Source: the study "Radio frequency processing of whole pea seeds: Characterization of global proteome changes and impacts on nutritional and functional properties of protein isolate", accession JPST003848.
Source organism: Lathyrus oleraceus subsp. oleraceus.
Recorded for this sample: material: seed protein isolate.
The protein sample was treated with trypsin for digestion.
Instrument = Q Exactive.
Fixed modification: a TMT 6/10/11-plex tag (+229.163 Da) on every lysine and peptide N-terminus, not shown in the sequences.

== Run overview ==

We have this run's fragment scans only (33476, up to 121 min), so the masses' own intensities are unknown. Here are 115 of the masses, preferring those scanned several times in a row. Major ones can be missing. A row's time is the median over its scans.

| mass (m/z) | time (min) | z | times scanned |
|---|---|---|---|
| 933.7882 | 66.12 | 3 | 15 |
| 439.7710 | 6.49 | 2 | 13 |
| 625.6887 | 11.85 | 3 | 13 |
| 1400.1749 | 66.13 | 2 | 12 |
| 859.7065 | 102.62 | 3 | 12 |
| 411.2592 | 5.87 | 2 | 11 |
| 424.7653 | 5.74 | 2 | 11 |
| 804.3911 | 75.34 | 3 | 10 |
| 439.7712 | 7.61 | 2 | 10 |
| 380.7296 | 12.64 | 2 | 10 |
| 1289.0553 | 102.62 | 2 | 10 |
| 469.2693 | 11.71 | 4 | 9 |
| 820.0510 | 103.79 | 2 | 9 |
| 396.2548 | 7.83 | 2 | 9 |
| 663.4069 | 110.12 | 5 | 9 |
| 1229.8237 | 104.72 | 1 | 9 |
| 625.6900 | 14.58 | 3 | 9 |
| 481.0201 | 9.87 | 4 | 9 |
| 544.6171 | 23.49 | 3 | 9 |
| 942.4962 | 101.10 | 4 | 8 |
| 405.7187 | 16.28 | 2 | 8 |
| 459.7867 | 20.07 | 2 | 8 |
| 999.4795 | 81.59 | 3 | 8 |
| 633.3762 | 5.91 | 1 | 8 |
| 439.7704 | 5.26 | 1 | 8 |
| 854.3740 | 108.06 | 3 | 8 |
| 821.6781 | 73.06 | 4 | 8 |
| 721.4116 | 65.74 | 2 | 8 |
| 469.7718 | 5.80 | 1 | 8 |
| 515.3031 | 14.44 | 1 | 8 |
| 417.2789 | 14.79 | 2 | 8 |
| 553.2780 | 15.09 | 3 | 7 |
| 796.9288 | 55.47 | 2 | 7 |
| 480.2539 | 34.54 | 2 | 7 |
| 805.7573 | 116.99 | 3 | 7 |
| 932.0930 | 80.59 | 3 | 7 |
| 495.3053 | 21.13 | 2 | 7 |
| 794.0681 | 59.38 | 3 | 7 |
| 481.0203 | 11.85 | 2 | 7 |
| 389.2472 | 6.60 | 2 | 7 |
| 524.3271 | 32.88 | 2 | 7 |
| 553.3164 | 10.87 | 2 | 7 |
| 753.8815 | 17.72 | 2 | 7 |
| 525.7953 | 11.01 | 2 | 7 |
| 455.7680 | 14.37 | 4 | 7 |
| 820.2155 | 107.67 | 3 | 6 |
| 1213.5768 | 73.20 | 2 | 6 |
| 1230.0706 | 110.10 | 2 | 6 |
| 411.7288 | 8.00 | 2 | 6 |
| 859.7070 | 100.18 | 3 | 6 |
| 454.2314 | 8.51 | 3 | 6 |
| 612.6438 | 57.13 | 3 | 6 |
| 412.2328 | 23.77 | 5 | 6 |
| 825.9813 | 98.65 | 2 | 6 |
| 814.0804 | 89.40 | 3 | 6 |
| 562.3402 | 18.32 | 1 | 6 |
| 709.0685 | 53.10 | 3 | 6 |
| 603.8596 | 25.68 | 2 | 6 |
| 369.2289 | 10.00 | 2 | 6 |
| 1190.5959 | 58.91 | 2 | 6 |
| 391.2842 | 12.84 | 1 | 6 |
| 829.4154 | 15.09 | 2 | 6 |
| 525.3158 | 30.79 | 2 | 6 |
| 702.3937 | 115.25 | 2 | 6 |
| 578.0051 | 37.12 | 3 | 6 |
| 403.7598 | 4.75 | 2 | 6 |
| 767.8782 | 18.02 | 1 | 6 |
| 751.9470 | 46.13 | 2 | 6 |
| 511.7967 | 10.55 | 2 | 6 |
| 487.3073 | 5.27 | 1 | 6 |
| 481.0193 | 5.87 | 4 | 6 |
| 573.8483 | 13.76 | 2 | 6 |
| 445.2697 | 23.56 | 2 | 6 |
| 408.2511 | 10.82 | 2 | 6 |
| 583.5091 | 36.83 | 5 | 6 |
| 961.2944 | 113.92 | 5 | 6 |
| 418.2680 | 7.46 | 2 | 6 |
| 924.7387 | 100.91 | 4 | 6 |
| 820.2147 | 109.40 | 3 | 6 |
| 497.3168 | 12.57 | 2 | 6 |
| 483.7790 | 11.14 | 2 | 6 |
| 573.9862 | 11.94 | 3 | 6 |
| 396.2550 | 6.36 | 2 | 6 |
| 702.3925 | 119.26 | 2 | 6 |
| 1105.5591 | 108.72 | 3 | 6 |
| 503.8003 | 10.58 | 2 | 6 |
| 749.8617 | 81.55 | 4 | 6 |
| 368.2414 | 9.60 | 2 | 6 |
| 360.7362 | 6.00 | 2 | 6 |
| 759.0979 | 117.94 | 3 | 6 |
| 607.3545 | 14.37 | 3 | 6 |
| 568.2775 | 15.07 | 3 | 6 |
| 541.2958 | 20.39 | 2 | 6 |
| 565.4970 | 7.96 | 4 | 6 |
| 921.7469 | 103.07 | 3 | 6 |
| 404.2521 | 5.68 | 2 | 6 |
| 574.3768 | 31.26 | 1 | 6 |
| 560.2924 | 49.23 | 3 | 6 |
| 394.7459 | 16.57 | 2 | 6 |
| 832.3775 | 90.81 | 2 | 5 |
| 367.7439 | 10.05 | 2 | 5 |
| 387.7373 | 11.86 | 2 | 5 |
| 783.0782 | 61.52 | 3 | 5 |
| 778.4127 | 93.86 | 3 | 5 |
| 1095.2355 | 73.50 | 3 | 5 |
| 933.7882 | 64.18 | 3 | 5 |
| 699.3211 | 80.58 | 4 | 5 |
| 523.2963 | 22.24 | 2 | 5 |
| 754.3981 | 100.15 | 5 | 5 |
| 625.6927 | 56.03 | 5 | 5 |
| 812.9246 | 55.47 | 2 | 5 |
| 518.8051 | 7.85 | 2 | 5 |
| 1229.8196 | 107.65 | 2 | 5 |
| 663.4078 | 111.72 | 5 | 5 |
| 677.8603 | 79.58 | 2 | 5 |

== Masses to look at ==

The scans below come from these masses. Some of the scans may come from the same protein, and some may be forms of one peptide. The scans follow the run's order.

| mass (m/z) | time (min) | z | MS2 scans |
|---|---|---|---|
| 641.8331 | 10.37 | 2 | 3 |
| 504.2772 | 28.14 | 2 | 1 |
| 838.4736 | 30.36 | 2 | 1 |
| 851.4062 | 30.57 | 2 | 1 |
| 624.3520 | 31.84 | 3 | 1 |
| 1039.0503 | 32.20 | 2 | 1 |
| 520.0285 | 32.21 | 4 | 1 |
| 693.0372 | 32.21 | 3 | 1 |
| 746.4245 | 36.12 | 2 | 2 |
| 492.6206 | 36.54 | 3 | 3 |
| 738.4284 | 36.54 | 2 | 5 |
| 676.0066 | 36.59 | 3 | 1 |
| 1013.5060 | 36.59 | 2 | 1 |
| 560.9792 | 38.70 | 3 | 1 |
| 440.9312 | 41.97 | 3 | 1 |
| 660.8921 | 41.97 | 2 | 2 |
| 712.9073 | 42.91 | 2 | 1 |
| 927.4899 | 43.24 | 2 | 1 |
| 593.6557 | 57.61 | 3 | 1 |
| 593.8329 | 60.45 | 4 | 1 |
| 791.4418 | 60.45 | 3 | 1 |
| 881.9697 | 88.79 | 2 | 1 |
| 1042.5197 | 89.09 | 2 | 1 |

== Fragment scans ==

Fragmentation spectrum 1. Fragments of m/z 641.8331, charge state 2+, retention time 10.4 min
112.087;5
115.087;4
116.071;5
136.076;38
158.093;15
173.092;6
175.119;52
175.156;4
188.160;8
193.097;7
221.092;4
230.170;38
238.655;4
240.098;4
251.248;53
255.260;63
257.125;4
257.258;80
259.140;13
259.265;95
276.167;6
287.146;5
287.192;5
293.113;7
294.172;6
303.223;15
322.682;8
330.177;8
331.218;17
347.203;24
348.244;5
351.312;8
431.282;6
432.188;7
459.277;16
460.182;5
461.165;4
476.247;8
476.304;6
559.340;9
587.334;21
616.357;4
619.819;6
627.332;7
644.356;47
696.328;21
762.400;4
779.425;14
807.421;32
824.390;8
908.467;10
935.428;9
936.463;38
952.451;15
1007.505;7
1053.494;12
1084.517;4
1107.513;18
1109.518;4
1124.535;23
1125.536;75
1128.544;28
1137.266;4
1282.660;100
Peptide call: TQQGYEATR
Certainty: almost certain, 99%
From: Seed biotin-containing protein SBP65 (SBP65, Q41060)
Ion assignments: 175.119 = y(1) | 276.167 = y(2) | 347.203 = y(3) | 476.247 = y(4) | 696.328 = y(6) | 824.390 = y(7) | 952.451 = y(8) | 331.218 = b(1) | 459.277 = b(2) | 587.334 = b(3) | 644.356 = b(4) | 807.421 = b(5) | 936.463 = b(6) | 1007.505 = b(7) | 158.093 = y(1)-NH3 | 259.140 = y(2)-NH3 | 330.177 = y(3)-NH3 | 935.428 = y(8)-NH3 | 627.332 = b(4)-NH3 | 303.223 = a(1) | 431.282 = a(2) | 559.340 = a(3) | 616.357 = a(4) | 779.425 = a(5) | 908.467 = a(6) | 1282.660 = parent | 112.087 = imm(R-NH3) | 136.076 = imm(Y) | 230.170 = tag ion

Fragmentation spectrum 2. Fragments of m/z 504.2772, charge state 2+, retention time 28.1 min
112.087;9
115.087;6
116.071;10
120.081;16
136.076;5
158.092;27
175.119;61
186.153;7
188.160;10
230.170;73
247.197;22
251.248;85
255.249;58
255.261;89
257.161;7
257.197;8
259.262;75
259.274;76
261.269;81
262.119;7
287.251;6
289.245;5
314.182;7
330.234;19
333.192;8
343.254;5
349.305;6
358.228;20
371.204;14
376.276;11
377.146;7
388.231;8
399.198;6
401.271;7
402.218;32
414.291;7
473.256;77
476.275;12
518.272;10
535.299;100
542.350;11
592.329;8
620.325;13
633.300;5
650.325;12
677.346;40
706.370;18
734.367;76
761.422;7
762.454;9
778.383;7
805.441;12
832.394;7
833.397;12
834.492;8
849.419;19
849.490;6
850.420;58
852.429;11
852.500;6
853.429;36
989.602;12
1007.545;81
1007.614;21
Peptide call: QDFGGVR
Certainty: almost certain, 99%
From: a variant or close relative of Seed biotin-containing protein SBP65 (SBP65, Q41060)
Ion assignments: 175.119 = y(1) | 388.231 = y(4) | 535.299 = y(5) | 650.325 = y(6) | 358.228 = b(1) | 473.256 = b(2) | 620.325 = b(3) | 677.346 = b(4) | 734.367 = b(5) | 158.092 = y(1)-NH3 | 257.161 = y(2)-NH3 | 314.182 = y(3)-NH3 | 371.204 = y(4)-NH3 | 518.272 = y(5)-NH3 | 633.300 = y(6)-NH3 | 330.234 = a(1) | 592.329 = a(3) | 706.370 = a(5) | 1007.545 = parent | 262.119 = internal-FGG | 377.146 = internal-DFGG | 112.087 = imm(R-NH3) | 120.081 = imm(F) | 230.170 = tag ion

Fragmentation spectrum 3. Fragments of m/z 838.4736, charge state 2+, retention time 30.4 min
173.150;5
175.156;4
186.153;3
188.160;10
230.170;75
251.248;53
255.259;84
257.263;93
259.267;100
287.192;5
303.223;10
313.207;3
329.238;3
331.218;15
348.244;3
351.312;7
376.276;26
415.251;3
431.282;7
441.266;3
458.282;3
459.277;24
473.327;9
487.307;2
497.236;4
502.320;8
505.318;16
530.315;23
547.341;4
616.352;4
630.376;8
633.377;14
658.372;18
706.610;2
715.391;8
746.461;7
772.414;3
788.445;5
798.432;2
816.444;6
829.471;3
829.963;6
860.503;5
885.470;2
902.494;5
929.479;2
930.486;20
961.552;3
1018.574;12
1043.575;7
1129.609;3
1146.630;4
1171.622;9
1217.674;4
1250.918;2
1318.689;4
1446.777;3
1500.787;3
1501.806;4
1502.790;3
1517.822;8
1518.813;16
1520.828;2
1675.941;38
Peptide call: TQAQGTNLQEK
Certainty: almost certain, 99%
From: Seed biotin-containing protein SBP65 (SBP65, Q41060)
Ion assignments: 376.276 = y(1) | 505.318 = y(2) | 633.377 = y(3) | 746.461 = y(4) | 860.503 = y(5) | 961.552 = y(6) | 1018.574 = y(7) | 1146.630 = y(8) | 1217.674 = y(9) | 331.218 = b(1) | 459.277 = b(2) | 530.315 = b(3) | 658.372 = b(4) | 715.391 = b(5) | 816.444 = b(6) | 930.486 = b(7) | 1043.575 = b(8) | 1171.622 = b(9) | 487.307 = y(2)-H2O | 616.352 = y(3)-NH3 | 1129.609 = y(8)-NH3 | 441.266 = b(2)-H2O | 798.432 = b(6)-H2O | 303.223 = a(1) | 431.282 = a(2) | 502.320 = a(3) | 630.376 = a(4) | 788.445 = a(6) | 902.494 = a(7) | 829.471 = parent-H2O++ | 829.963 = parent-NH3++ | 1675.941 = parent | 230.170 = tag ion

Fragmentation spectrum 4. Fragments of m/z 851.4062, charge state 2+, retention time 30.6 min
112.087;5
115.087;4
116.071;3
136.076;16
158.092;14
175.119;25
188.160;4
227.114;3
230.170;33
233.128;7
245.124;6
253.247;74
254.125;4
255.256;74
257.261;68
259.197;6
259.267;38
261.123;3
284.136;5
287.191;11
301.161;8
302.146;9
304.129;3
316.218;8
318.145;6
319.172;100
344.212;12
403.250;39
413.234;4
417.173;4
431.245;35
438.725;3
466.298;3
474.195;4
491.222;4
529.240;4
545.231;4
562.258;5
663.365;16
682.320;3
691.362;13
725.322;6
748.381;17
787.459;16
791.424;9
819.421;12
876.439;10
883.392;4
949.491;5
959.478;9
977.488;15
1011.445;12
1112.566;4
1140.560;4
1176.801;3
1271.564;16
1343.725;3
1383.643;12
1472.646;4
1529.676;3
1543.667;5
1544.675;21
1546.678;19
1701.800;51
Peptide call: GGSPYGAGTYAGDGSR
Certainty: almost certain, 99%
From: NAD(P)H dehydrogenase (quinone) (KIW84_072770, A0A9D4VPG2)
Ion assignments: 175.119 = y(1) | 319.172 = y(3) | 491.222 = y(5) | 562.258 = y(6) | 725.322 = y(7) | 883.392 = y(9) | 1011.445 = y(11) | 1271.564 = y(13) | 287.191 = b(1) | 344.212 = b(2) | 431.245 = b(3) | 691.362 = b(5) | 748.381 = b(6) | 819.421 = b(7) | 876.439 = b(8) | 977.488 = b(9) | 1140.560 = b(10) | 1383.643 = b(13) | 158.092 = y(1)-NH3 | 245.124 = y(2)-NH3 | 301.161 = y(3)-H2O | 302.146 = y(3)-NH3 | 417.173 = y(4)-NH3 | 474.195 = y(5)-NH3 | 545.231 = y(6)-NH3 | 413.234 = b(3)-H2O | 959.478 = b(9)-H2O | 259.197 = a(1) | 316.218 = a(2) | 403.250 = a(3) | 663.365 = a(5) | 791.424 = a(7) | 949.491 = a(9) | 1701.800 = parent | 233.128 = internal-PY-CO | 261.123 = internal-PY | 318.145 = internal-PYG | 112.087 = imm(R-NH3) | 136.076 = imm(Y) | 230.170 = tag ion

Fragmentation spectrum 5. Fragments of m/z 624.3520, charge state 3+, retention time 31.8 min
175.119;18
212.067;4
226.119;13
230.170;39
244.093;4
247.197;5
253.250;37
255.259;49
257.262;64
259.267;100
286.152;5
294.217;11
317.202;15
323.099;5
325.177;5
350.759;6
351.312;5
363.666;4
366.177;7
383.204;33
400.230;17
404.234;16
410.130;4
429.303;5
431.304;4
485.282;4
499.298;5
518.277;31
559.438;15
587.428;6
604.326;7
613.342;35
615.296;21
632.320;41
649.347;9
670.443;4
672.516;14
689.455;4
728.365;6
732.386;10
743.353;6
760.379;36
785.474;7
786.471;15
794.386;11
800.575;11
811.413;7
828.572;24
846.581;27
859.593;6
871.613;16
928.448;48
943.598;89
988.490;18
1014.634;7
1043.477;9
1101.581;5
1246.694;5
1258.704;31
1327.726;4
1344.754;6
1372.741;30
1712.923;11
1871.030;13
Peptide call: KIQN[Deamidated]AEDNVPQR
Certainty: almost certain, 99%
From: a variant or close relative of Seed biotin-containing protein SBP65 (SBP65, Q41060)
Ion assignments: 175.119 = y(1) | 400.230 = y(3) | 499.298 = y(4) | 613.342 = y(5) | 728.365 = y(6) | 928.448 = y(8) | 1043.477 = y(9) | 587.428 = b(1) | 294.217 = b(1)++ | 350.759 = b(2)++ | 828.572 = b(3) | 943.598 = b(4) | 1014.634 = b(5) | 1258.704 = b(7) | 1372.741 = b(8) | 286.152 = y(2)-NH3 | 383.204 = y(3)-NH3 | 559.438 = a(1) | 672.516 = a(2) | 800.575 = a(3) | 1344.754 = a(8) | 1871.030 = parent | 230.170 = tag ion

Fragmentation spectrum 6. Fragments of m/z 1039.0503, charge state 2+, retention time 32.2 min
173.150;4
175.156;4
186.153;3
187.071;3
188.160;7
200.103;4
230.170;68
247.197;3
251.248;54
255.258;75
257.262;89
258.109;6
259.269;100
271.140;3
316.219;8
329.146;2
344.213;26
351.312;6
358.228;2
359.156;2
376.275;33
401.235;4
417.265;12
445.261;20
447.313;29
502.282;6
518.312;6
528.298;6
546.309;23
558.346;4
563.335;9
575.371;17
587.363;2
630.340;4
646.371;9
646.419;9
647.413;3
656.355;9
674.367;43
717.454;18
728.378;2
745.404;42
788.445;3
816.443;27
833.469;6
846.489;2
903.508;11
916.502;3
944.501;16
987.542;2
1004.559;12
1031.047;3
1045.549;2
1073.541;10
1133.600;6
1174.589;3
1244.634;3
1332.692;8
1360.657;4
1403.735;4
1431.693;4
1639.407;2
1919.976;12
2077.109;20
Peptide call: NTTQAAQETGEAAQAK
Certainty: almost certain, 99%
From: a variant or close relative of Seed biotin-containing protein SBP65 (SBP65, Q41060)
Ion assignments: 376.275 = y(1) | 447.313 = y(2) | 575.371 = y(3) | 846.489 = y(6) | 903.508 = y(7) | 1004.559 = y(8) | 1133.600 = y(9) | 1332.692 = y(11) | 1403.735 = y(12) | 344.213 = b(1) | 445.261 = b(2) | 546.309 = b(3) | 674.367 = b(4) | 745.404 = b(5) | 816.443 = b(6) | 944.501 = b(7) | 1073.541 = b(8) | 1174.589 = b(9) | 1360.657 = b(11) | 1431.693 = b(12) | 558.346 = y(3)-NH3 | 1244.634 = y(10)-NH3 | 528.298 = b(3)-H2O | 656.355 = b(4)-H2O | 728.378 = b(5)-NH3 | 316.219 = a(1) | 417.265 = a(2) | 518.312 = a(3) | 646.371 = a(4) | 788.445 = a(6) | 916.502 = a(7) | 1045.549 = a(8) | 187.071 = internal-GE | 200.103 = internal-QA | 258.109 = internal-QE | 271.140 = internal-QAA | 329.146 = internal-AQE | 359.156 = internal-QET | 230.170 = tag ion

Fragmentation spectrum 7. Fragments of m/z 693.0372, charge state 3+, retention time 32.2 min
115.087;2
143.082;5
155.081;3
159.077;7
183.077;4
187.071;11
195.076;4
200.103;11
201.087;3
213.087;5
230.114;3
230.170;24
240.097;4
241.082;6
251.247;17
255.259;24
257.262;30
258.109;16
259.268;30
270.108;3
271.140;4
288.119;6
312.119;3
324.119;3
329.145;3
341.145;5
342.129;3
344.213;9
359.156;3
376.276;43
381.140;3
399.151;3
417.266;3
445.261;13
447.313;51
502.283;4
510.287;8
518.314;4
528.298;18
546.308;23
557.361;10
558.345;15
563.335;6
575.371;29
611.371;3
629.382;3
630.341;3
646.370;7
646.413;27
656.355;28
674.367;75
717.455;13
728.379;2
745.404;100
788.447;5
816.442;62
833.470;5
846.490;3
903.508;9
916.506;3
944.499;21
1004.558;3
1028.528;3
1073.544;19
The same neutral mass as scan 6, at another charge and at about the same time. The peaks in common include scan 6's b(7), b(8), y(1), y(2), y(3), y(6), y(7) and y(8).
Peptide call: NTTQAAQETGEAAQAK
Certainty: almost certain, 99%
From: a variant or close relative of Seed biotin-containing protein SBP65 (SBP65, Q41060)
Ion assignments: 376.276 = y(1) | 447.313 = y(2) | 575.371 = y(3) | 646.413 = y(4) | 846.490 = y(6) | 903.508 = y(7) | 1004.558 = y(8) | 344.213 = b(1) | 445.261 = b(2) | 546.308 = b(3) | 674.367 = b(4) | 745.404 = b(5) | 816.442 = b(6) | 944.499 = b(7) | 1073.544 = b(8) | 557.361 = y(3)-H2O | 558.345 = y(3)-NH3 | 629.382 = y(4)-NH3 | 528.298 = b(3)-H2O | 656.355 = b(4)-H2O | 728.379 = b(5)-NH3 | 417.266 = a(2) | 518.314 = a(3) | 646.370 = a(4) | 788.447 = a(6) | 916.506 = a(7) | 115.087 = internal-AA-CO | 143.082 = internal-AA | 159.077 = internal-TG | 183.077 = internal-EA-H2O | 187.071 = internal-GE | 200.103 = internal-QA | 201.087 = internal-EA | 230.114 = internal-TQ | 240.097 = internal-QE-H2O | 258.109 = internal-QE | 270.108 = internal-ETG-H2O | 271.140 = internal-QAA | 288.119 = internal-ETG | 329.145 = internal-AQE | 341.145 = internal-QET-H2O | 359.156 = internal-QET | 230.170 = tag ion

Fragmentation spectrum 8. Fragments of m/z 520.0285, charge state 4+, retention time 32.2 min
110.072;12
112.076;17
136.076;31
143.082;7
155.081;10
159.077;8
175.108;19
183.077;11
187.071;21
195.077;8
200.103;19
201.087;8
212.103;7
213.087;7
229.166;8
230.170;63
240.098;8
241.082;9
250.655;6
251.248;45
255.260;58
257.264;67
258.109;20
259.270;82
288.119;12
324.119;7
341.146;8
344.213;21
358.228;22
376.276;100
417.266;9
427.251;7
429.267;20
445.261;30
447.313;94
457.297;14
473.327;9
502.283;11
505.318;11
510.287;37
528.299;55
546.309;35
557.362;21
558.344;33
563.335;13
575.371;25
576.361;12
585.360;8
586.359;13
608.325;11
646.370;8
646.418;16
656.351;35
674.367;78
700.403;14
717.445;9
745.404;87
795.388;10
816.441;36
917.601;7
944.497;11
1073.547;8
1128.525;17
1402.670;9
The same neutral mass as scan 6, in a different charge state and at about the same time. Shared peaks include that scan's b(4), b(5), b(6), b(7), b(8), y(1), y(2) and y(3).
Peptide call: NTTQAAQETGEAAQAK
Certainty: almost certain, 99%
From: a variant or close relative of Seed biotin-containing protein SBP65 (SBP65, Q41060)
Ion assignments: 376.276 = y(1) | 447.313 = y(2) | 575.371 = y(3) | 717.445 = y(5) | 344.213 = b(1) | 445.261 = b(2) | 546.309 = b(3) | 674.367 = b(4) | 745.404 = b(5) | 816.441 = b(6) | 944.497 = b(7) | 1073.547 = b(8) | 557.362 = y(3)-H2O | 558.344 = y(3)-NH3 | 427.251 = b(2)-H2O | 528.299 = b(3)-H2O | 656.351 = b(4)-H2O | 417.266 = a(2) | 646.370 = a(4) | 143.082 = internal-AA | 159.077 = internal-TG | 183.077 = internal-EA-H2O | 187.071 = internal-GE | 200.103 = internal-QA | 201.087 = internal-EA | 240.098 = internal-QE-H2O | 258.109 = internal-QE | 288.119 = internal-ETG | 230.170 = tag ion

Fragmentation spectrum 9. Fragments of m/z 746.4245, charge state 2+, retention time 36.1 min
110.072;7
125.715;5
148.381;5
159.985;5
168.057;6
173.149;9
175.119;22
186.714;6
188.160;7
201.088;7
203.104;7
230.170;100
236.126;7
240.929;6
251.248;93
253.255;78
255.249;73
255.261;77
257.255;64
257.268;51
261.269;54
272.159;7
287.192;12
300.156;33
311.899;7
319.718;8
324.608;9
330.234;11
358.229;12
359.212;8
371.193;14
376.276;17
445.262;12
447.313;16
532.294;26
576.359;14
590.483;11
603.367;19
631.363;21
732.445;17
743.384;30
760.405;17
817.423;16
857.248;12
Peptide call: GASSVEGVEAK
Certainty: almost certain, 99%
From: a variant or close relative of NAD(P)H dehydrogenase (quinone) (KIW84_072770, A0A9D4VPG2)
Ion assignments: 376.276 = y(1) | 447.313 = y(2) | 576.359 = y(3) | 732.445 = y(5) | 287.192 = b(1) | 358.229 = b(2) | 445.262 = b(3) | 532.294 = b(4) | 631.363 = b(5) | 760.405 = b(6) | 817.423 = b(7) | 330.234 = a(2) | 603.367 = a(5) | 230.170 = tag ion

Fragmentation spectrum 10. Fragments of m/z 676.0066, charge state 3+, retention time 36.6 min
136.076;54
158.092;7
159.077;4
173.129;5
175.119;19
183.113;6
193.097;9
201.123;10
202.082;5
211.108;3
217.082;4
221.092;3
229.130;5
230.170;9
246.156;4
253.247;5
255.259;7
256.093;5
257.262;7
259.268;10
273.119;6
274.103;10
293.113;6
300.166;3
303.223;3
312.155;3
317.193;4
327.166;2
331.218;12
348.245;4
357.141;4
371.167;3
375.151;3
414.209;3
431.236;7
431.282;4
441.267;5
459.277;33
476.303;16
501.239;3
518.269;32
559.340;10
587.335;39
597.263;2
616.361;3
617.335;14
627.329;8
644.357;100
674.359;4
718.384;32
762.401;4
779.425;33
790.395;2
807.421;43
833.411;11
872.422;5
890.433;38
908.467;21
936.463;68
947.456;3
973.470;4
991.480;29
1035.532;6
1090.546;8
Peptide call: TQQGYEVTGDTVSNAAR
Certainty: almost certain, 99%
From: a variant or close relative of Seed biotin-containing protein SBP65 (SBP65, Q41060)
Ion assignments: 175.119 = y(1) | 246.156 = y(2) | 317.193 = y(3) | 431.236 = y(4) | 518.269 = y(5) | 617.335 = y(6) | 718.384 = y(7) | 833.411 = y(8) | 890.433 = y(9) | 991.480 = y(10) | 1090.546 = y(11) | 331.218 = b(1) | 459.277 = b(2) | 587.335 = b(3) | 644.357 = b(4) | 807.421 = b(5) | 936.463 = b(6) | 1035.532 = b(7) | 158.092 = y(1)-NH3 | 229.130 = y(2)-NH3 | 300.166 = y(3)-NH3 | 414.209 = y(4)-NH3 | 501.239 = y(5)-NH3 | 872.422 = y(9)-H2O | 973.470 = y(10)-H2O | 441.267 = b(2)-H2O | 627.329 = b(4)-NH3 | 790.395 = b(5)-NH3 | 303.223 = a(1) | 431.282 = a(2) | 559.340 = a(3) | 616.361 = a(4) | 779.425 = a(5) | 908.467 = a(6) | 159.077 = internal-TG | 173.129 = internal-VT-CO | 183.113 = internal-VT-H2O | 193.097 = internal-GY-CO | 201.123 = internal-VT | 202.082 = internal-SN | 217.082 = internal-DT | 221.092 = internal-GY | 256.093 = internal-TGD-H2O | 273.119 = internal-SNA | 274.103 = internal-TGD | 293.113 = internal-YE | 375.151 = internal-TGDT | 136.076 = imm(Y) | 230.170 = tag ion

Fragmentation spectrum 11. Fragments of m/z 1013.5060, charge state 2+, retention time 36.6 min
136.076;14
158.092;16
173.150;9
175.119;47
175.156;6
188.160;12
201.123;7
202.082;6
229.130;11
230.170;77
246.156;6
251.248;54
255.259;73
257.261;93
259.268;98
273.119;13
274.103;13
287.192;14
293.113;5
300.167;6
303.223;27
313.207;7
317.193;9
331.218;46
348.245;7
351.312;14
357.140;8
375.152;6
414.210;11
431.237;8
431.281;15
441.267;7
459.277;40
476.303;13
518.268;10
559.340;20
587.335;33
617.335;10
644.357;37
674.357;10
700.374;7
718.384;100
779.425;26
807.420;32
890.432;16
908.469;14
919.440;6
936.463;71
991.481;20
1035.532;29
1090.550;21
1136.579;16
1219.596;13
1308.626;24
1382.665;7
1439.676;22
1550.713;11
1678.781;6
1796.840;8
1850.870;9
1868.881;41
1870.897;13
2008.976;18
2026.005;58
The same neutral mass as scan 10, in a different charge state and at about the same time. Recurring here: scan 10's y(3), y(4), y(5), y(6), y(7), y(9), y(10) and y(11).
Peptide call: TQQGYEVTGDTVSNAAR
Certainty: almost certain, 99%
From: a variant or close relative of Seed biotin-containing protein SBP65 (SBP65, Q41060)
Ion assignments: 175.119 = y(1) | 246.156 = y(2) | 317.193 = y(3) | 431.237 = y(4) | 518.268 = y(5) | 617.335 = y(6) | 718.384 = y(7) | 890.432 = y(9) | 991.481 = y(10) | 1090.550 = y(11) | 1219.596 = y(12) | 1382.665 = y(13) | 1439.676 = y(14) | 331.218 = b(1) | 459.277 = b(2) | 587.335 = b(3) | 644.357 = b(4) | 807.420 = b(5) | 936.463 = b(6) | 1035.532 = b(7) | 1136.579 = b(8) | 1308.626 = b(10) | 158.092 = y(1)-NH3 | 229.130 = y(2)-NH3 | 300.167 = y(3)-NH3 | 414.210 = y(4)-NH3 | 700.374 = y(7)-H2O | 1550.713 = y(15)-NH3 | 1678.781 = y(16)-NH3 | 441.267 = b(2)-H2O | 919.440 = b(6)-NH3 | 303.223 = a(1) | 431.281 = a(2) | 559.340 = a(3) | 779.425 = a(5) | 908.469 = a(6) | 2026.005 = parent | 201.123 = internal-VT | 202.082 = internal-SN | 273.119 = internal-SNA | 274.103 = internal-TGD | 293.113 = internal-YE | 375.152 = internal-TGDT | 136.076 = imm(Y) | 230.170 = tag ion

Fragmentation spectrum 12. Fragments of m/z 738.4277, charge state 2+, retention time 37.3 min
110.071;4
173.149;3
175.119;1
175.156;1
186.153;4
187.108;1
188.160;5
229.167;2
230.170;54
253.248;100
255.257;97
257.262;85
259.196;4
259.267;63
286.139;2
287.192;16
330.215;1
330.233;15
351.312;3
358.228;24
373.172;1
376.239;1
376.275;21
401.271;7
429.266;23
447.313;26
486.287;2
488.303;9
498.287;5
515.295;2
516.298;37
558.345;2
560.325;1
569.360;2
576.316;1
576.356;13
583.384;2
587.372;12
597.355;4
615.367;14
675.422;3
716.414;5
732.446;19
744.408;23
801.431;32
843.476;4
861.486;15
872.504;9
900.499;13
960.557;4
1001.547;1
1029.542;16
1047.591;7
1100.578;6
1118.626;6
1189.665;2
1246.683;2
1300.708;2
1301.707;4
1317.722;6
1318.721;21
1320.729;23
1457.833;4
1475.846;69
Peptide call: GAASVEGVEAK
Certainty: almost certain, 99%
From: NAD(P)H dehydrogenase (quinone) (KIW84_072770, A0A9D4VPG2)
Ion assignments: 376.275 = y(1) | 447.313 = y(2) | 576.356 = y(3) | 675.422 = y(4) | 732.446 = y(5) | 861.486 = y(6) | 960.557 = y(7) | 1047.591 = y(8) | 1118.626 = y(9) | 1189.665 = y(10) | 287.192 = b(1) | 358.228 = b(2) | 429.266 = b(3) | 516.298 = b(4) | 615.367 = b(5) | 744.408 = b(6) | 801.431 = b(7) | 900.499 = b(8) | 1029.542 = b(9) | 1100.578 = b(10) | 558.345 = y(3)-H2O | 843.476 = y(6)-H2O | 515.295 = y(8)-H2O++ | 498.287 = b(4)-H2O | 597.355 = b(5)-H2O | 259.196 = a(1) | 330.233 = a(2) | 401.271 = a(3) | 488.303 = a(4) | 587.372 = a(5) | 716.414 = a(6) | 872.504 = a(8) | 1001.547 = a(9) | 1475.846 = parent | 286.139 = internal-VEG | 373.172 = internal-SVEG | 230.170 = tag ion

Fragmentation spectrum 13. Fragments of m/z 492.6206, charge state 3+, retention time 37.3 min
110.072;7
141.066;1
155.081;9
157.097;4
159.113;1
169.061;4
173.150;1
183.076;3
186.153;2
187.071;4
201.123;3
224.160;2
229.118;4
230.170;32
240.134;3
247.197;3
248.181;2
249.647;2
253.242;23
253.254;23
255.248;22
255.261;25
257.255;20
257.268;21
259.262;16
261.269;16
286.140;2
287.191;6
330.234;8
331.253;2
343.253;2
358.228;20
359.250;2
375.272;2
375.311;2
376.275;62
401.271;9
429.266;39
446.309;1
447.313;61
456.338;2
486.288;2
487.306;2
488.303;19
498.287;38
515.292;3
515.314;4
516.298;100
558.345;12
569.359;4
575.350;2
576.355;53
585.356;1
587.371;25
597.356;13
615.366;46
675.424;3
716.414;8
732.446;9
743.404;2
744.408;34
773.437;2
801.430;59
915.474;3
Same neutral mass as scan 12, at another charge and at about the same time. Recurring here: that scan's b(5), b(6), b(7), y(1), y(2), y(3), y(4) and y(5).
Peptide call: GAASVEGVEAK
Certainty: almost certain, 99%
From: NAD(P)H dehydrogenase (quinone) (KIW84_072770, A0A9D4VPG2)
Ion assignments: 376.275 = y(1) | 447.313 = y(2) | 224.160 = y(2)++ | 576.355 = y(3) | 675.424 = y(4) | 732.446 = y(5) | 287.191 = b(1) | 358.228 = b(2) | 429.266 = b(3) | 516.298 = b(4) | 615.366 = b(5) | 744.408 = b(6) | 801.430 = b(7) | 359.250 = y(1)-NH3 | 558.345 = y(3)-H2O | 515.292 = y(8)-H2O++ | 498.287 = b(4)-H2O | 597.356 = b(5)-H2O | 330.234 = a(2) | 401.271 = a(3) | 488.303 = a(4) | 587.371 = a(5) | 716.414 = a(6) | 773.437 = a(7) | 157.097 = internal-GV | 169.061 = internal-EG-H2O | 187.071 = internal-EG | 201.123 = internal-VE-CO | 229.118 = internal-VE | 286.140 = internal-VEG | 230.170 = tag ion

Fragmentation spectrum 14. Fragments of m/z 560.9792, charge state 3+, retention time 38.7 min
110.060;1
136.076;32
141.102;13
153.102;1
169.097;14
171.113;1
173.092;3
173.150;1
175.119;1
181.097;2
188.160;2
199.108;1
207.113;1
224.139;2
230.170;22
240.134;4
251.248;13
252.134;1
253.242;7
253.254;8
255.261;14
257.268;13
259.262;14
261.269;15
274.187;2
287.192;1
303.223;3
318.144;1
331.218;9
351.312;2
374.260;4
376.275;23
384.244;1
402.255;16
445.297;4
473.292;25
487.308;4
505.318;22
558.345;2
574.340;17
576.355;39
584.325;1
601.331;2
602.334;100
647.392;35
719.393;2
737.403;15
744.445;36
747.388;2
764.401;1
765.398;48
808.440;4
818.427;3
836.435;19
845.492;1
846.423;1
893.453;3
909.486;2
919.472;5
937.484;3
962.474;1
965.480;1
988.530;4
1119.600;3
Peptide call: TAAEYATPAAEK
Certainty: almost certain, 99%
From: Seed biotin-containing protein SBP65 (SBP65, Q41060)
Ion assignments: 376.275 = y(1) | 505.318 = y(2) | 576.355 = y(3) | 647.392 = y(4) | 744.445 = y(5) | 845.492 = y(6) | 331.218 = b(1) | 402.255 = b(2) | 473.292 = b(3) | 602.334 = b(4) | 765.398 = b(5) | 836.435 = b(6) | 937.484 = b(7) | 487.308 = y(2)-H2O | 558.345 = y(3)-H2O | 384.244 = b(2)-H2O | 584.325 = b(4)-H2O | 747.388 = b(5)-H2O | 818.427 = b(6)-H2O | 919.472 = b(7)-H2O | 303.223 = a(1) | 374.260 = a(2) | 445.297 = a(3) | 574.340 = a(4) | 737.403 = a(5) | 808.440 = a(6) | 909.486 = a(7) | 141.102 = internal-PA-CO | 169.097 = internal-PA | 171.113 = internal-TP-CO | 173.092 = internal-AT | 181.097 = internal-TP-H2O | 199.108 = internal-TP | 240.134 = internal-PAA | 136.076 = imm(Y) | 230.170 = tag ion

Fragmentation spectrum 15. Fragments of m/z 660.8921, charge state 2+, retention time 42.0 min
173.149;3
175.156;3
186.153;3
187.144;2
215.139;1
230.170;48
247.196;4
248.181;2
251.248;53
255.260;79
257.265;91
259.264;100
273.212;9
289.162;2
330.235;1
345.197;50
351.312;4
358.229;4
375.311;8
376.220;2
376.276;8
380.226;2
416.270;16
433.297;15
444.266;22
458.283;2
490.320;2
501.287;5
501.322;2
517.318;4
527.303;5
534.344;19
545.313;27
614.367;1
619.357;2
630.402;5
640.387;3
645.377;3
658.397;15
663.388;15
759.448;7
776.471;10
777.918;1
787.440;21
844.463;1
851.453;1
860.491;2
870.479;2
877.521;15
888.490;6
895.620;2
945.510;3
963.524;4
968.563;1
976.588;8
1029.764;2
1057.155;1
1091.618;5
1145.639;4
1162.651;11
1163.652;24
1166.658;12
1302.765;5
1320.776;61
Peptide call: DVTLETGK
Certainty: almost certain, 99%
From: Seed biotin-containing protein SBP65 (SBP65, Q41060)
Ion assignments: 376.276 = y(1) | 433.297 = y(2) | 534.344 = y(3) | 663.388 = y(4) | 776.471 = y(5) | 877.521 = y(6) | 976.588 = y(7) | 345.197 = b(1) | 444.266 = b(2) | 545.313 = b(3) | 658.397 = b(4) | 787.440 = b(5) | 888.490 = b(6) | 945.510 = b(7) | 645.377 = y(4)-H2O | 759.448 = y(5)-NH3 | 380.226 = y(5)-NH3++ | 860.491 = y(6)-NH3 | 527.303 = b(3)-H2O | 640.387 = b(4)-H2O | 870.479 = b(6)-H2O | 416.270 = a(2) | 517.318 = a(3) | 630.402 = a(4) | 1320.776 = parent | 230.170 = tag ion

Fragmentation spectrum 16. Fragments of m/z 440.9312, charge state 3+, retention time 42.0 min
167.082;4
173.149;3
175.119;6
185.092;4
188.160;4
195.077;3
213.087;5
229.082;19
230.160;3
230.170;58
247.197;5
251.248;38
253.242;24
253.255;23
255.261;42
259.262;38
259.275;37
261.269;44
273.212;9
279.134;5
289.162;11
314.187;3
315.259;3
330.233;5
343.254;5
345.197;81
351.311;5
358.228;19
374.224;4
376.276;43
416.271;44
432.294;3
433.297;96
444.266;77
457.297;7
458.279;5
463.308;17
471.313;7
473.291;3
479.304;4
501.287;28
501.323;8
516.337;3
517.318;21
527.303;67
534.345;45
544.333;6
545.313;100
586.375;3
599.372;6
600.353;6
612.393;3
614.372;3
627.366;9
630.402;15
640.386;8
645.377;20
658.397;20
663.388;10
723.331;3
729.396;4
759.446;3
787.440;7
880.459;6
The same neutral mass as scan 15, in a different charge state and at about the same time. The peaks in common include scan 15's b(2), b(3), b(4), b(5), y(1), y(2), y(3) and y(4).
Peptide call: DVTLETGK
Certainty: almost certain, 99%
From: Seed biotin-containing protein SBP65 (SBP65, Q41060)
Ion assignments: 376.276 = y(1) | 433.297 = y(2) | 534.345 = y(3) | 663.388 = y(4) | 345.197 = b(1) | 444.266 = b(2) | 545.313 = b(3) | 658.397 = b(4) | 787.440 = b(5) | 516.337 = y(3)-H2O | 645.377 = y(4)-H2O | 759.446 = y(5)-NH3 | 527.303 = b(3)-H2O | 640.386 = b(4)-H2O | 416.271 = a(2) | 517.318 = a(3) | 630.402 = a(4) | 230.170 = tag ion

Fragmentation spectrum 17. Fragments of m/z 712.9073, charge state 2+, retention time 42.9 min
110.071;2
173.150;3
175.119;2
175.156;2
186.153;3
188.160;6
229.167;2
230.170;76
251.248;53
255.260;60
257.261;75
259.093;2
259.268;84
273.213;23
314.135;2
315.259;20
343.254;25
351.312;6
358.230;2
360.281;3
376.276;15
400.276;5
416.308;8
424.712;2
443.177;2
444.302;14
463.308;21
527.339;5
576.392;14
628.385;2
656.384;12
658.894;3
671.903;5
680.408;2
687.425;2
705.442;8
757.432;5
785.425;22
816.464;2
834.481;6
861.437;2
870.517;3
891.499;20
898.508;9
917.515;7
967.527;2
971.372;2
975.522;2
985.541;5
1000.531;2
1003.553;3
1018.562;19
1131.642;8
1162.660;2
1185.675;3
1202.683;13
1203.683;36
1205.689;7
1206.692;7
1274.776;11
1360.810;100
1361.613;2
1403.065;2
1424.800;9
Peptide call: LTM[Oxidation]EEISK
Certainty: almost certain, 99%
From: Seed biotin-containing protein SBP65 (SBP65, Q41060)
Ion assignments: 376.276 = y(1) | 463.308 = y(2) | 576.392 = y(3) | 705.442 = y(4) | 834.481 = y(5) | 343.254 = b(1) | 444.302 = b(2) | 687.425 = y(4)-H2O | 816.464 = y(5)-H2O | 917.515 = y(6)-CH4SO | 1018.562 = y(7)-CH4SO | 527.339 = b(3)-CH4SO | 656.384 = b(4)-CH4SO | 785.425 = b(5)-CH4SO | 898.508 = b(6)-CH4SO | 985.541 = b(7)-CH4SO | 315.259 = a(1) | 416.308 = a(2) | 1424.800 = parent | 230.170 = tag ion

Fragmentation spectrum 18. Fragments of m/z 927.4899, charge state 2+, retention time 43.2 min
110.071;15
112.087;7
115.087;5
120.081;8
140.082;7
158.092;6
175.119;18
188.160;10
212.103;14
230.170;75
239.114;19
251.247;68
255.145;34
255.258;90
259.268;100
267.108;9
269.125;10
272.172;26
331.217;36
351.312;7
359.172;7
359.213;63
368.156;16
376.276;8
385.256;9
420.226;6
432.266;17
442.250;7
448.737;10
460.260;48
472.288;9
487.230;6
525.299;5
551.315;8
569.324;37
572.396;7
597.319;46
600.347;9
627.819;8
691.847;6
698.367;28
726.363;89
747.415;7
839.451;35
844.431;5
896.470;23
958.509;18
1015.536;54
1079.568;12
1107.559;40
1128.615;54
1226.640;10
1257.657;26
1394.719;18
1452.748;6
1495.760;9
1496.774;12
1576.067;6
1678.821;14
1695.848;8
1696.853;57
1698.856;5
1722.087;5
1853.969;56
Peptide call: ETHELGPNFQSLPR
Certainty: almost certain, 99%
From: Seed biotin-containing protein SBP65 (SBP65, Q41060)
Ion assignments: 175.119 = y(1) | 272.172 = y(2) | 385.256 = y(3) | 472.288 = y(4) | 600.347 = y(5) | 747.415 = y(6) | 958.509 = y(8) | 1015.536 = y(9) | 1128.615 = y(10) | 1257.657 = y(11) | 1394.719 = y(12) | 1495.760 = y(13) | 359.213 = b(1) | 460.260 = b(2) | 597.319 = b(3) | 726.363 = b(4) | 839.451 = b(5) | 896.470 = b(6) | 1107.559 = b(8) | 627.819 = b(9)++ | 691.847 = b(10)++ | 158.092 = y(1)-NH3 | 255.145 = y(2)-NH3 | 844.431 = y(7)-NH3 | 442.250 = b(2)-H2O | 331.217 = a(1) | 432.266 = a(2) | 569.324 = a(3) | 698.367 = a(4) | 1079.568 = a(8) | 1853.969 = parent | 212.103 = internal-PN | 239.114 = internal-TH | 267.108 = internal-HE | 269.125 = internal-GPN | 359.172 = internal-PNF | 368.156 = internal-THE | 487.230 = internal-PNFQ | 110.071 = imm(H) | 112.087 = imm(R-NH3) | 120.081 = imm(F) | 230.170 = tag ion | 1496.774 = y(13) isotope

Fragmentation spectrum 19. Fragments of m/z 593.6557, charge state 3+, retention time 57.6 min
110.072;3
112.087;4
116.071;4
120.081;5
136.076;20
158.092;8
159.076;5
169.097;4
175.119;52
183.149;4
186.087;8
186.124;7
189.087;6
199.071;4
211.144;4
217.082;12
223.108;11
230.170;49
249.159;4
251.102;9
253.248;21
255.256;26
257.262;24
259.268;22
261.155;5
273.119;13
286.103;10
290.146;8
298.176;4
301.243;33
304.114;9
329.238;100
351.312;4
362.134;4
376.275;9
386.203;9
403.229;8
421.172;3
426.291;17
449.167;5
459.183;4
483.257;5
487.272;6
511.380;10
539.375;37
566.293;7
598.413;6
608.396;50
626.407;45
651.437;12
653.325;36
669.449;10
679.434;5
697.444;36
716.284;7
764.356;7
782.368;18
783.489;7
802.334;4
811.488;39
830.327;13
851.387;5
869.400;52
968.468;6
Peptide call: VPLSANVSESYLDR
Certainty: almost certain, 99%
From: a variant or close relative of Seed biotin-containing protein SBP65 (SBP65, Q41060)
Ion assignments: 175.119 = y(1) | 290.146 = y(2) | 403.229 = y(3) | 566.293 = y(4) | 653.325 = y(5) | 782.368 = y(6) | 869.400 = y(7) | 968.468 = y(8) | 329.238 = b(1) | 426.291 = b(2) | 539.375 = b(3) | 626.407 = b(4) | 697.444 = b(5) | 811.488 = b(6) | 158.092 = y(1)-NH3 | 273.119 = y(2)-NH3 | 386.203 = y(3)-NH3 | 764.356 = y(6)-H2O | 851.387 = y(7)-H2O | 608.396 = b(4)-H2O | 679.434 = b(5)-H2O | 301.243 = a(1) | 511.380 = a(3) | 598.413 = a(4) | 669.449 = a(5) | 783.489 = a(6) | 159.076 = internal-SA | 183.149 = internal-PL-CO | 186.087 = internal-AN | 189.087 = internal-SE-CO | 199.071 = internal-SE-H2O | 211.144 = internal-PL | 217.082 = internal-SE | 223.108 = internal-SY-CO | 251.102 = internal-SY | 286.103 = internal-SES-H2O | 298.176 = internal-PLS | 304.114 = internal-SES | 483.257 = internal-PLSAN | 112.087 = imm(R-NH3) | 136.076 = imm(Y) | 230.170 = tag ion

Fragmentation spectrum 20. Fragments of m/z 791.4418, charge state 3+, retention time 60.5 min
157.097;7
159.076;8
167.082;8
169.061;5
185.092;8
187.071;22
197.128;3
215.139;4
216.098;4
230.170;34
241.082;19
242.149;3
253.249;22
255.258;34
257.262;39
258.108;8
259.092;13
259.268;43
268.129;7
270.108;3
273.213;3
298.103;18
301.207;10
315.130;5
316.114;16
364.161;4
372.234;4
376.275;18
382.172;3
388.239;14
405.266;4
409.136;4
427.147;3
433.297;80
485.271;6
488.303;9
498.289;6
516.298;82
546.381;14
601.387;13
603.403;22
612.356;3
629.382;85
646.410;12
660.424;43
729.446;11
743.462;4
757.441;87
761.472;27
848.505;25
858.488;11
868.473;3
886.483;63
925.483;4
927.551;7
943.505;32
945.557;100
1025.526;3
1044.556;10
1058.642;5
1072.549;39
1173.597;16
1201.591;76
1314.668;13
Peptide call: ASQLQEGEEILPSTGGIGK
Certainty: almost certain, 99%
From: Seed biotin-containing protein SBP65 (SBP65, Q41060)
Ion assignments: 376.275 = y(1) | 433.297 = y(2) | 546.381 = y(3) | 603.403 = y(4) | 660.424 = y(5) | 761.472 = y(6) | 848.505 = y(7) | 945.557 = y(8) | 1058.642 = y(9) | 301.207 = b(1) | 388.239 = b(2) | 516.298 = b(3) | 629.382 = b(4) | 757.441 = b(5) | 886.483 = b(6) | 943.505 = b(7) | 1072.549 = b(8) | 1201.591 = b(9) | 1314.668 = b(10) | 743.462 = y(6)-H2O | 372.234 = y(6)-H2O++ | 927.551 = y(8)-H2O | 498.289 = b(3)-H2O | 612.356 = b(4)-NH3 | 868.473 = b(6)-H2O | 273.213 = a(1) | 488.303 = a(3) | 601.387 = a(4) | 729.446 = a(5) | 858.488 = a(6) | 1044.556 = a(8) | 1173.597 = a(9) | 157.097 = internal-PS-CO | 159.076 = internal-TG | 167.082 = internal-PS-H2O | 169.061 = internal-EG-H2O | 185.092 = internal-PS | 187.071 = internal-EG | 216.098 = internal-SQ | 241.082 = internal-EE-H2O | 242.149 = internal-QL | 258.108 = internal-QE | 259.092 = internal-EE | 298.103 = internal-EGE-H2O | 315.130 = internal-QEG | 316.114 = internal-EGE | 230.170 = tag ion

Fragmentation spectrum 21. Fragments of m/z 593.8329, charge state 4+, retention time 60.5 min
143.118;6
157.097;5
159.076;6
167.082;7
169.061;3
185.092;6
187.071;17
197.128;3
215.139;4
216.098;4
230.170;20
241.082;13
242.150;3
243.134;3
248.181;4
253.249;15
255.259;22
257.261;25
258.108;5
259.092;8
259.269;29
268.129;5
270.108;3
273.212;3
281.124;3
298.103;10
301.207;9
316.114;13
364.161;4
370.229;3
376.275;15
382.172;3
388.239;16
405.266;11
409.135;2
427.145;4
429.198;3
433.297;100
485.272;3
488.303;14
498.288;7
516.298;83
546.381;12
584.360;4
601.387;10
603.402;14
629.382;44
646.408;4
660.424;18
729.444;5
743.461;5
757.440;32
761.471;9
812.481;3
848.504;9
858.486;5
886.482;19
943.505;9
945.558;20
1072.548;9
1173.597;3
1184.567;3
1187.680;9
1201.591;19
The same neutral mass as scan 20, at another charge and at about the same time. The peaks in common include scan 20's y(1), y(2), y(3), y(4), y(5), y(6), y(7) and y(8).
Peptide call: ASQLQEGEEILPSTGGIGK
Certainty: almost certain, 99%
From: Seed biotin-containing protein SBP65 (SBP65, Q41060)
Ion assignments: 376.275 = y(1) | 433.297 = y(2) | 546.381 = y(3) | 603.402 = y(4) | 660.424 = y(5) | 761.471 = y(6) | 848.504 = y(7) | 945.558 = y(8) | 301.207 = b(1) | 388.239 = b(2) | 516.298 = b(3) | 629.382 = b(4) | 757.440 = b(5) | 886.482 = b(6) | 943.505 = b(7) | 1072.548 = b(8) | 1201.591 = b(9) | 743.461 = y(6)-H2O | 370.229 = b(2)-H2O | 498.288 = b(3)-H2O | 1184.567 = b(9)-NH3 | 273.212 = a(1) | 488.303 = a(3) | 601.387 = a(4) | 729.444 = a(5) | 858.486 = a(6) | 1173.597 = a(9) | 157.097 = internal-PS-CO | 159.076 = internal-TG | 167.082 = internal-PS-H2O | 169.061 = internal-EG-H2O | 185.092 = internal-PS | 187.071 = internal-EG | 215.139 = internal-EI-CO | 216.098 = internal-SQ | 241.082 = internal-EE-H2O | 242.150 = internal-QL | 243.134 = internal-EI | 258.108 = internal-QE | 259.092 = internal-EE | 298.103 = internal-EGE-H2O | 316.114 = internal-EGE | 429.198 = internal-GEEI | 230.170 = tag ion

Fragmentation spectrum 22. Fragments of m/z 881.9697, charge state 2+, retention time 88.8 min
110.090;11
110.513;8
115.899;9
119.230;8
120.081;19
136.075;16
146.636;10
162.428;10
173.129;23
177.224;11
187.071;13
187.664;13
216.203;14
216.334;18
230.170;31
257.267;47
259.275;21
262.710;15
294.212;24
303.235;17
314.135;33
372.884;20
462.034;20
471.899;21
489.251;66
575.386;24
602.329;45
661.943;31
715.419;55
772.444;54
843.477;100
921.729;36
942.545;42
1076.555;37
Peptide call: GSDILGAVTETVSDIG
Certainty: more likely than not, 80%
From: Seed biotin-containing protein SBP65 (SBP65, Q41060), if the peptide is right
Ion assignments: 489.251 = b(3) | 602.329 = b(4) | 715.419 = b(5) | 772.444 = b(6) | 843.477 = b(7) | 942.545 = b(8) | 230.170 = tag ion

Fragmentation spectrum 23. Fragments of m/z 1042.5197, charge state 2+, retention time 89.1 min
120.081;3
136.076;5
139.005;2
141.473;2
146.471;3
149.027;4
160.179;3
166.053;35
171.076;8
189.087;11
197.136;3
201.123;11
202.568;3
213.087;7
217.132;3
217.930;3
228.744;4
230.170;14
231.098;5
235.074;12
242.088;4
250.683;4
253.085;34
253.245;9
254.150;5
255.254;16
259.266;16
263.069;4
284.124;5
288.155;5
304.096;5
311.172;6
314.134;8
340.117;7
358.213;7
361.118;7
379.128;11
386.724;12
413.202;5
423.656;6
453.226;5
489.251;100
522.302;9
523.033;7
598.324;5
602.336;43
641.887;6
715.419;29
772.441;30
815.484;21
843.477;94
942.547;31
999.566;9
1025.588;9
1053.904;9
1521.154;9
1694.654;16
Peptide call: GSDILGAVTETVSDIGSSM[Oxidation]
Certainty: almost certain, 99%
From: Seed biotin-containing protein SBP65 (SBP65, Q41060)
Ion assignments: 166.053 = y(1) | 253.085 = y(2) | 340.117 = y(3) | 489.251 = b(3) | 602.336 = b(4) | 715.419 = b(5) | 772.441 = b(6) | 843.477 = b(7) | 942.547 = b(8) | 189.087 = y(2)-CH4SO | 235.074 = y(2)-H2O | 379.128 = y(4)-H2O | 1025.588 = b(9)-H2O | 815.484 = a(7) | 201.123 = internal-VT | 213.087 = internal-TE-H2O | 231.098 = internal-TE | 288.155 = internal-TVS | 230.170 = tag ion

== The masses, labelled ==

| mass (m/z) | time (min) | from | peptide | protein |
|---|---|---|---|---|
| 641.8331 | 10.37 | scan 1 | TQQGYEATR | SBP65 |
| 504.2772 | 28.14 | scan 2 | QDFGGVR | a variant or close relative of SBP65 |
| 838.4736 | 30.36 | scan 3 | TQAQGTNLQEK | SBP65 |
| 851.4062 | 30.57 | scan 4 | GGSPYGAGTYAGDGSR | NAD(P)H dehydrogenase (quinone) (A0A9D4VPG2) |
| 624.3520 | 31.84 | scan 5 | KIQN[Deamidated]AEDNVPQR | a variant or close relative of SBP65 |
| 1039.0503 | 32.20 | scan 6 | NTTQAAQETGEAAQAK | a variant or close relative of SBP65 |
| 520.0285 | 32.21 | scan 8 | NTTQAAQETGEAAQAK | a variant or close relative of SBP65 |
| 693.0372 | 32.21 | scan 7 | NTTQAAQETGEAAQAK | a variant or close relative of SBP65 |
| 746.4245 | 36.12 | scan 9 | GASSVEGVEAK | a variant or close relative of NAD(P)H dehydrogenase (quinone) (A0A9D4VPG2) |
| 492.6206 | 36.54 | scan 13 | GAASVEGVEAK | NAD(P)H dehydrogenase (quinone) (A0A9D4VPG2) |
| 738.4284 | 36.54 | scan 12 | GAASVEGVEAK | NAD(P)H dehydrogenase (quinone) (A0A9D4VPG2) |
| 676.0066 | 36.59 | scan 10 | TQQGYEVTGDTVSNAAR | a variant or close relative of SBP65 |
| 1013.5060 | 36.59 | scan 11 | TQQGYEVTGDTVSNAAR | a variant or close relative of SBP65 |
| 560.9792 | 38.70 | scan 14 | TAAEYATPAAEK | SBP65 |
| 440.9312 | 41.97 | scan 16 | DVTLETGK | SBP65 |
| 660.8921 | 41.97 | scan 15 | DVTLETGK | SBP65 |
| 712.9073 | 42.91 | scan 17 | LTM[Oxidation]EEISK | SBP65 |
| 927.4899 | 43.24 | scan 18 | ETHELGPNFQSLPR | SBP65 |
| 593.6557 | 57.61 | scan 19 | VPLSANVSESYLDR | a variant or close relative of SBP65 |
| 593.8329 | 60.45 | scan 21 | ASQLQEGEEILPSTGGIGK | SBP65 |
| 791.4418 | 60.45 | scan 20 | ASQLQEGEEILPSTGGIGK | SBP65 |
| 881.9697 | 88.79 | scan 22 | GSDILGAVTETVSDIG (uncertain) | SBP65, if the peptide is right |
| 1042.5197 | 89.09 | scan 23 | GSDILGAVTETVSDIGSSM[Oxidation] | SBP65 |

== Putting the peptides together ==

- Scans 1, 2, 3, 5, 6, 7, 8, 10, 11, 14, 15, 16, 17, 18, 19, 20, 21 and 23: 13 peptides of Seed biotin-containing protein SBP65 (SBP65, Q41060) or of its close relatives. Scan 22 may belong here too.
- Scans 4, 9, 12 and 13: 3 peptides of NAD(P)H dehydrogenase (quinone) (KIW84_072770, A0A9D4VPG2) or of its close relatives.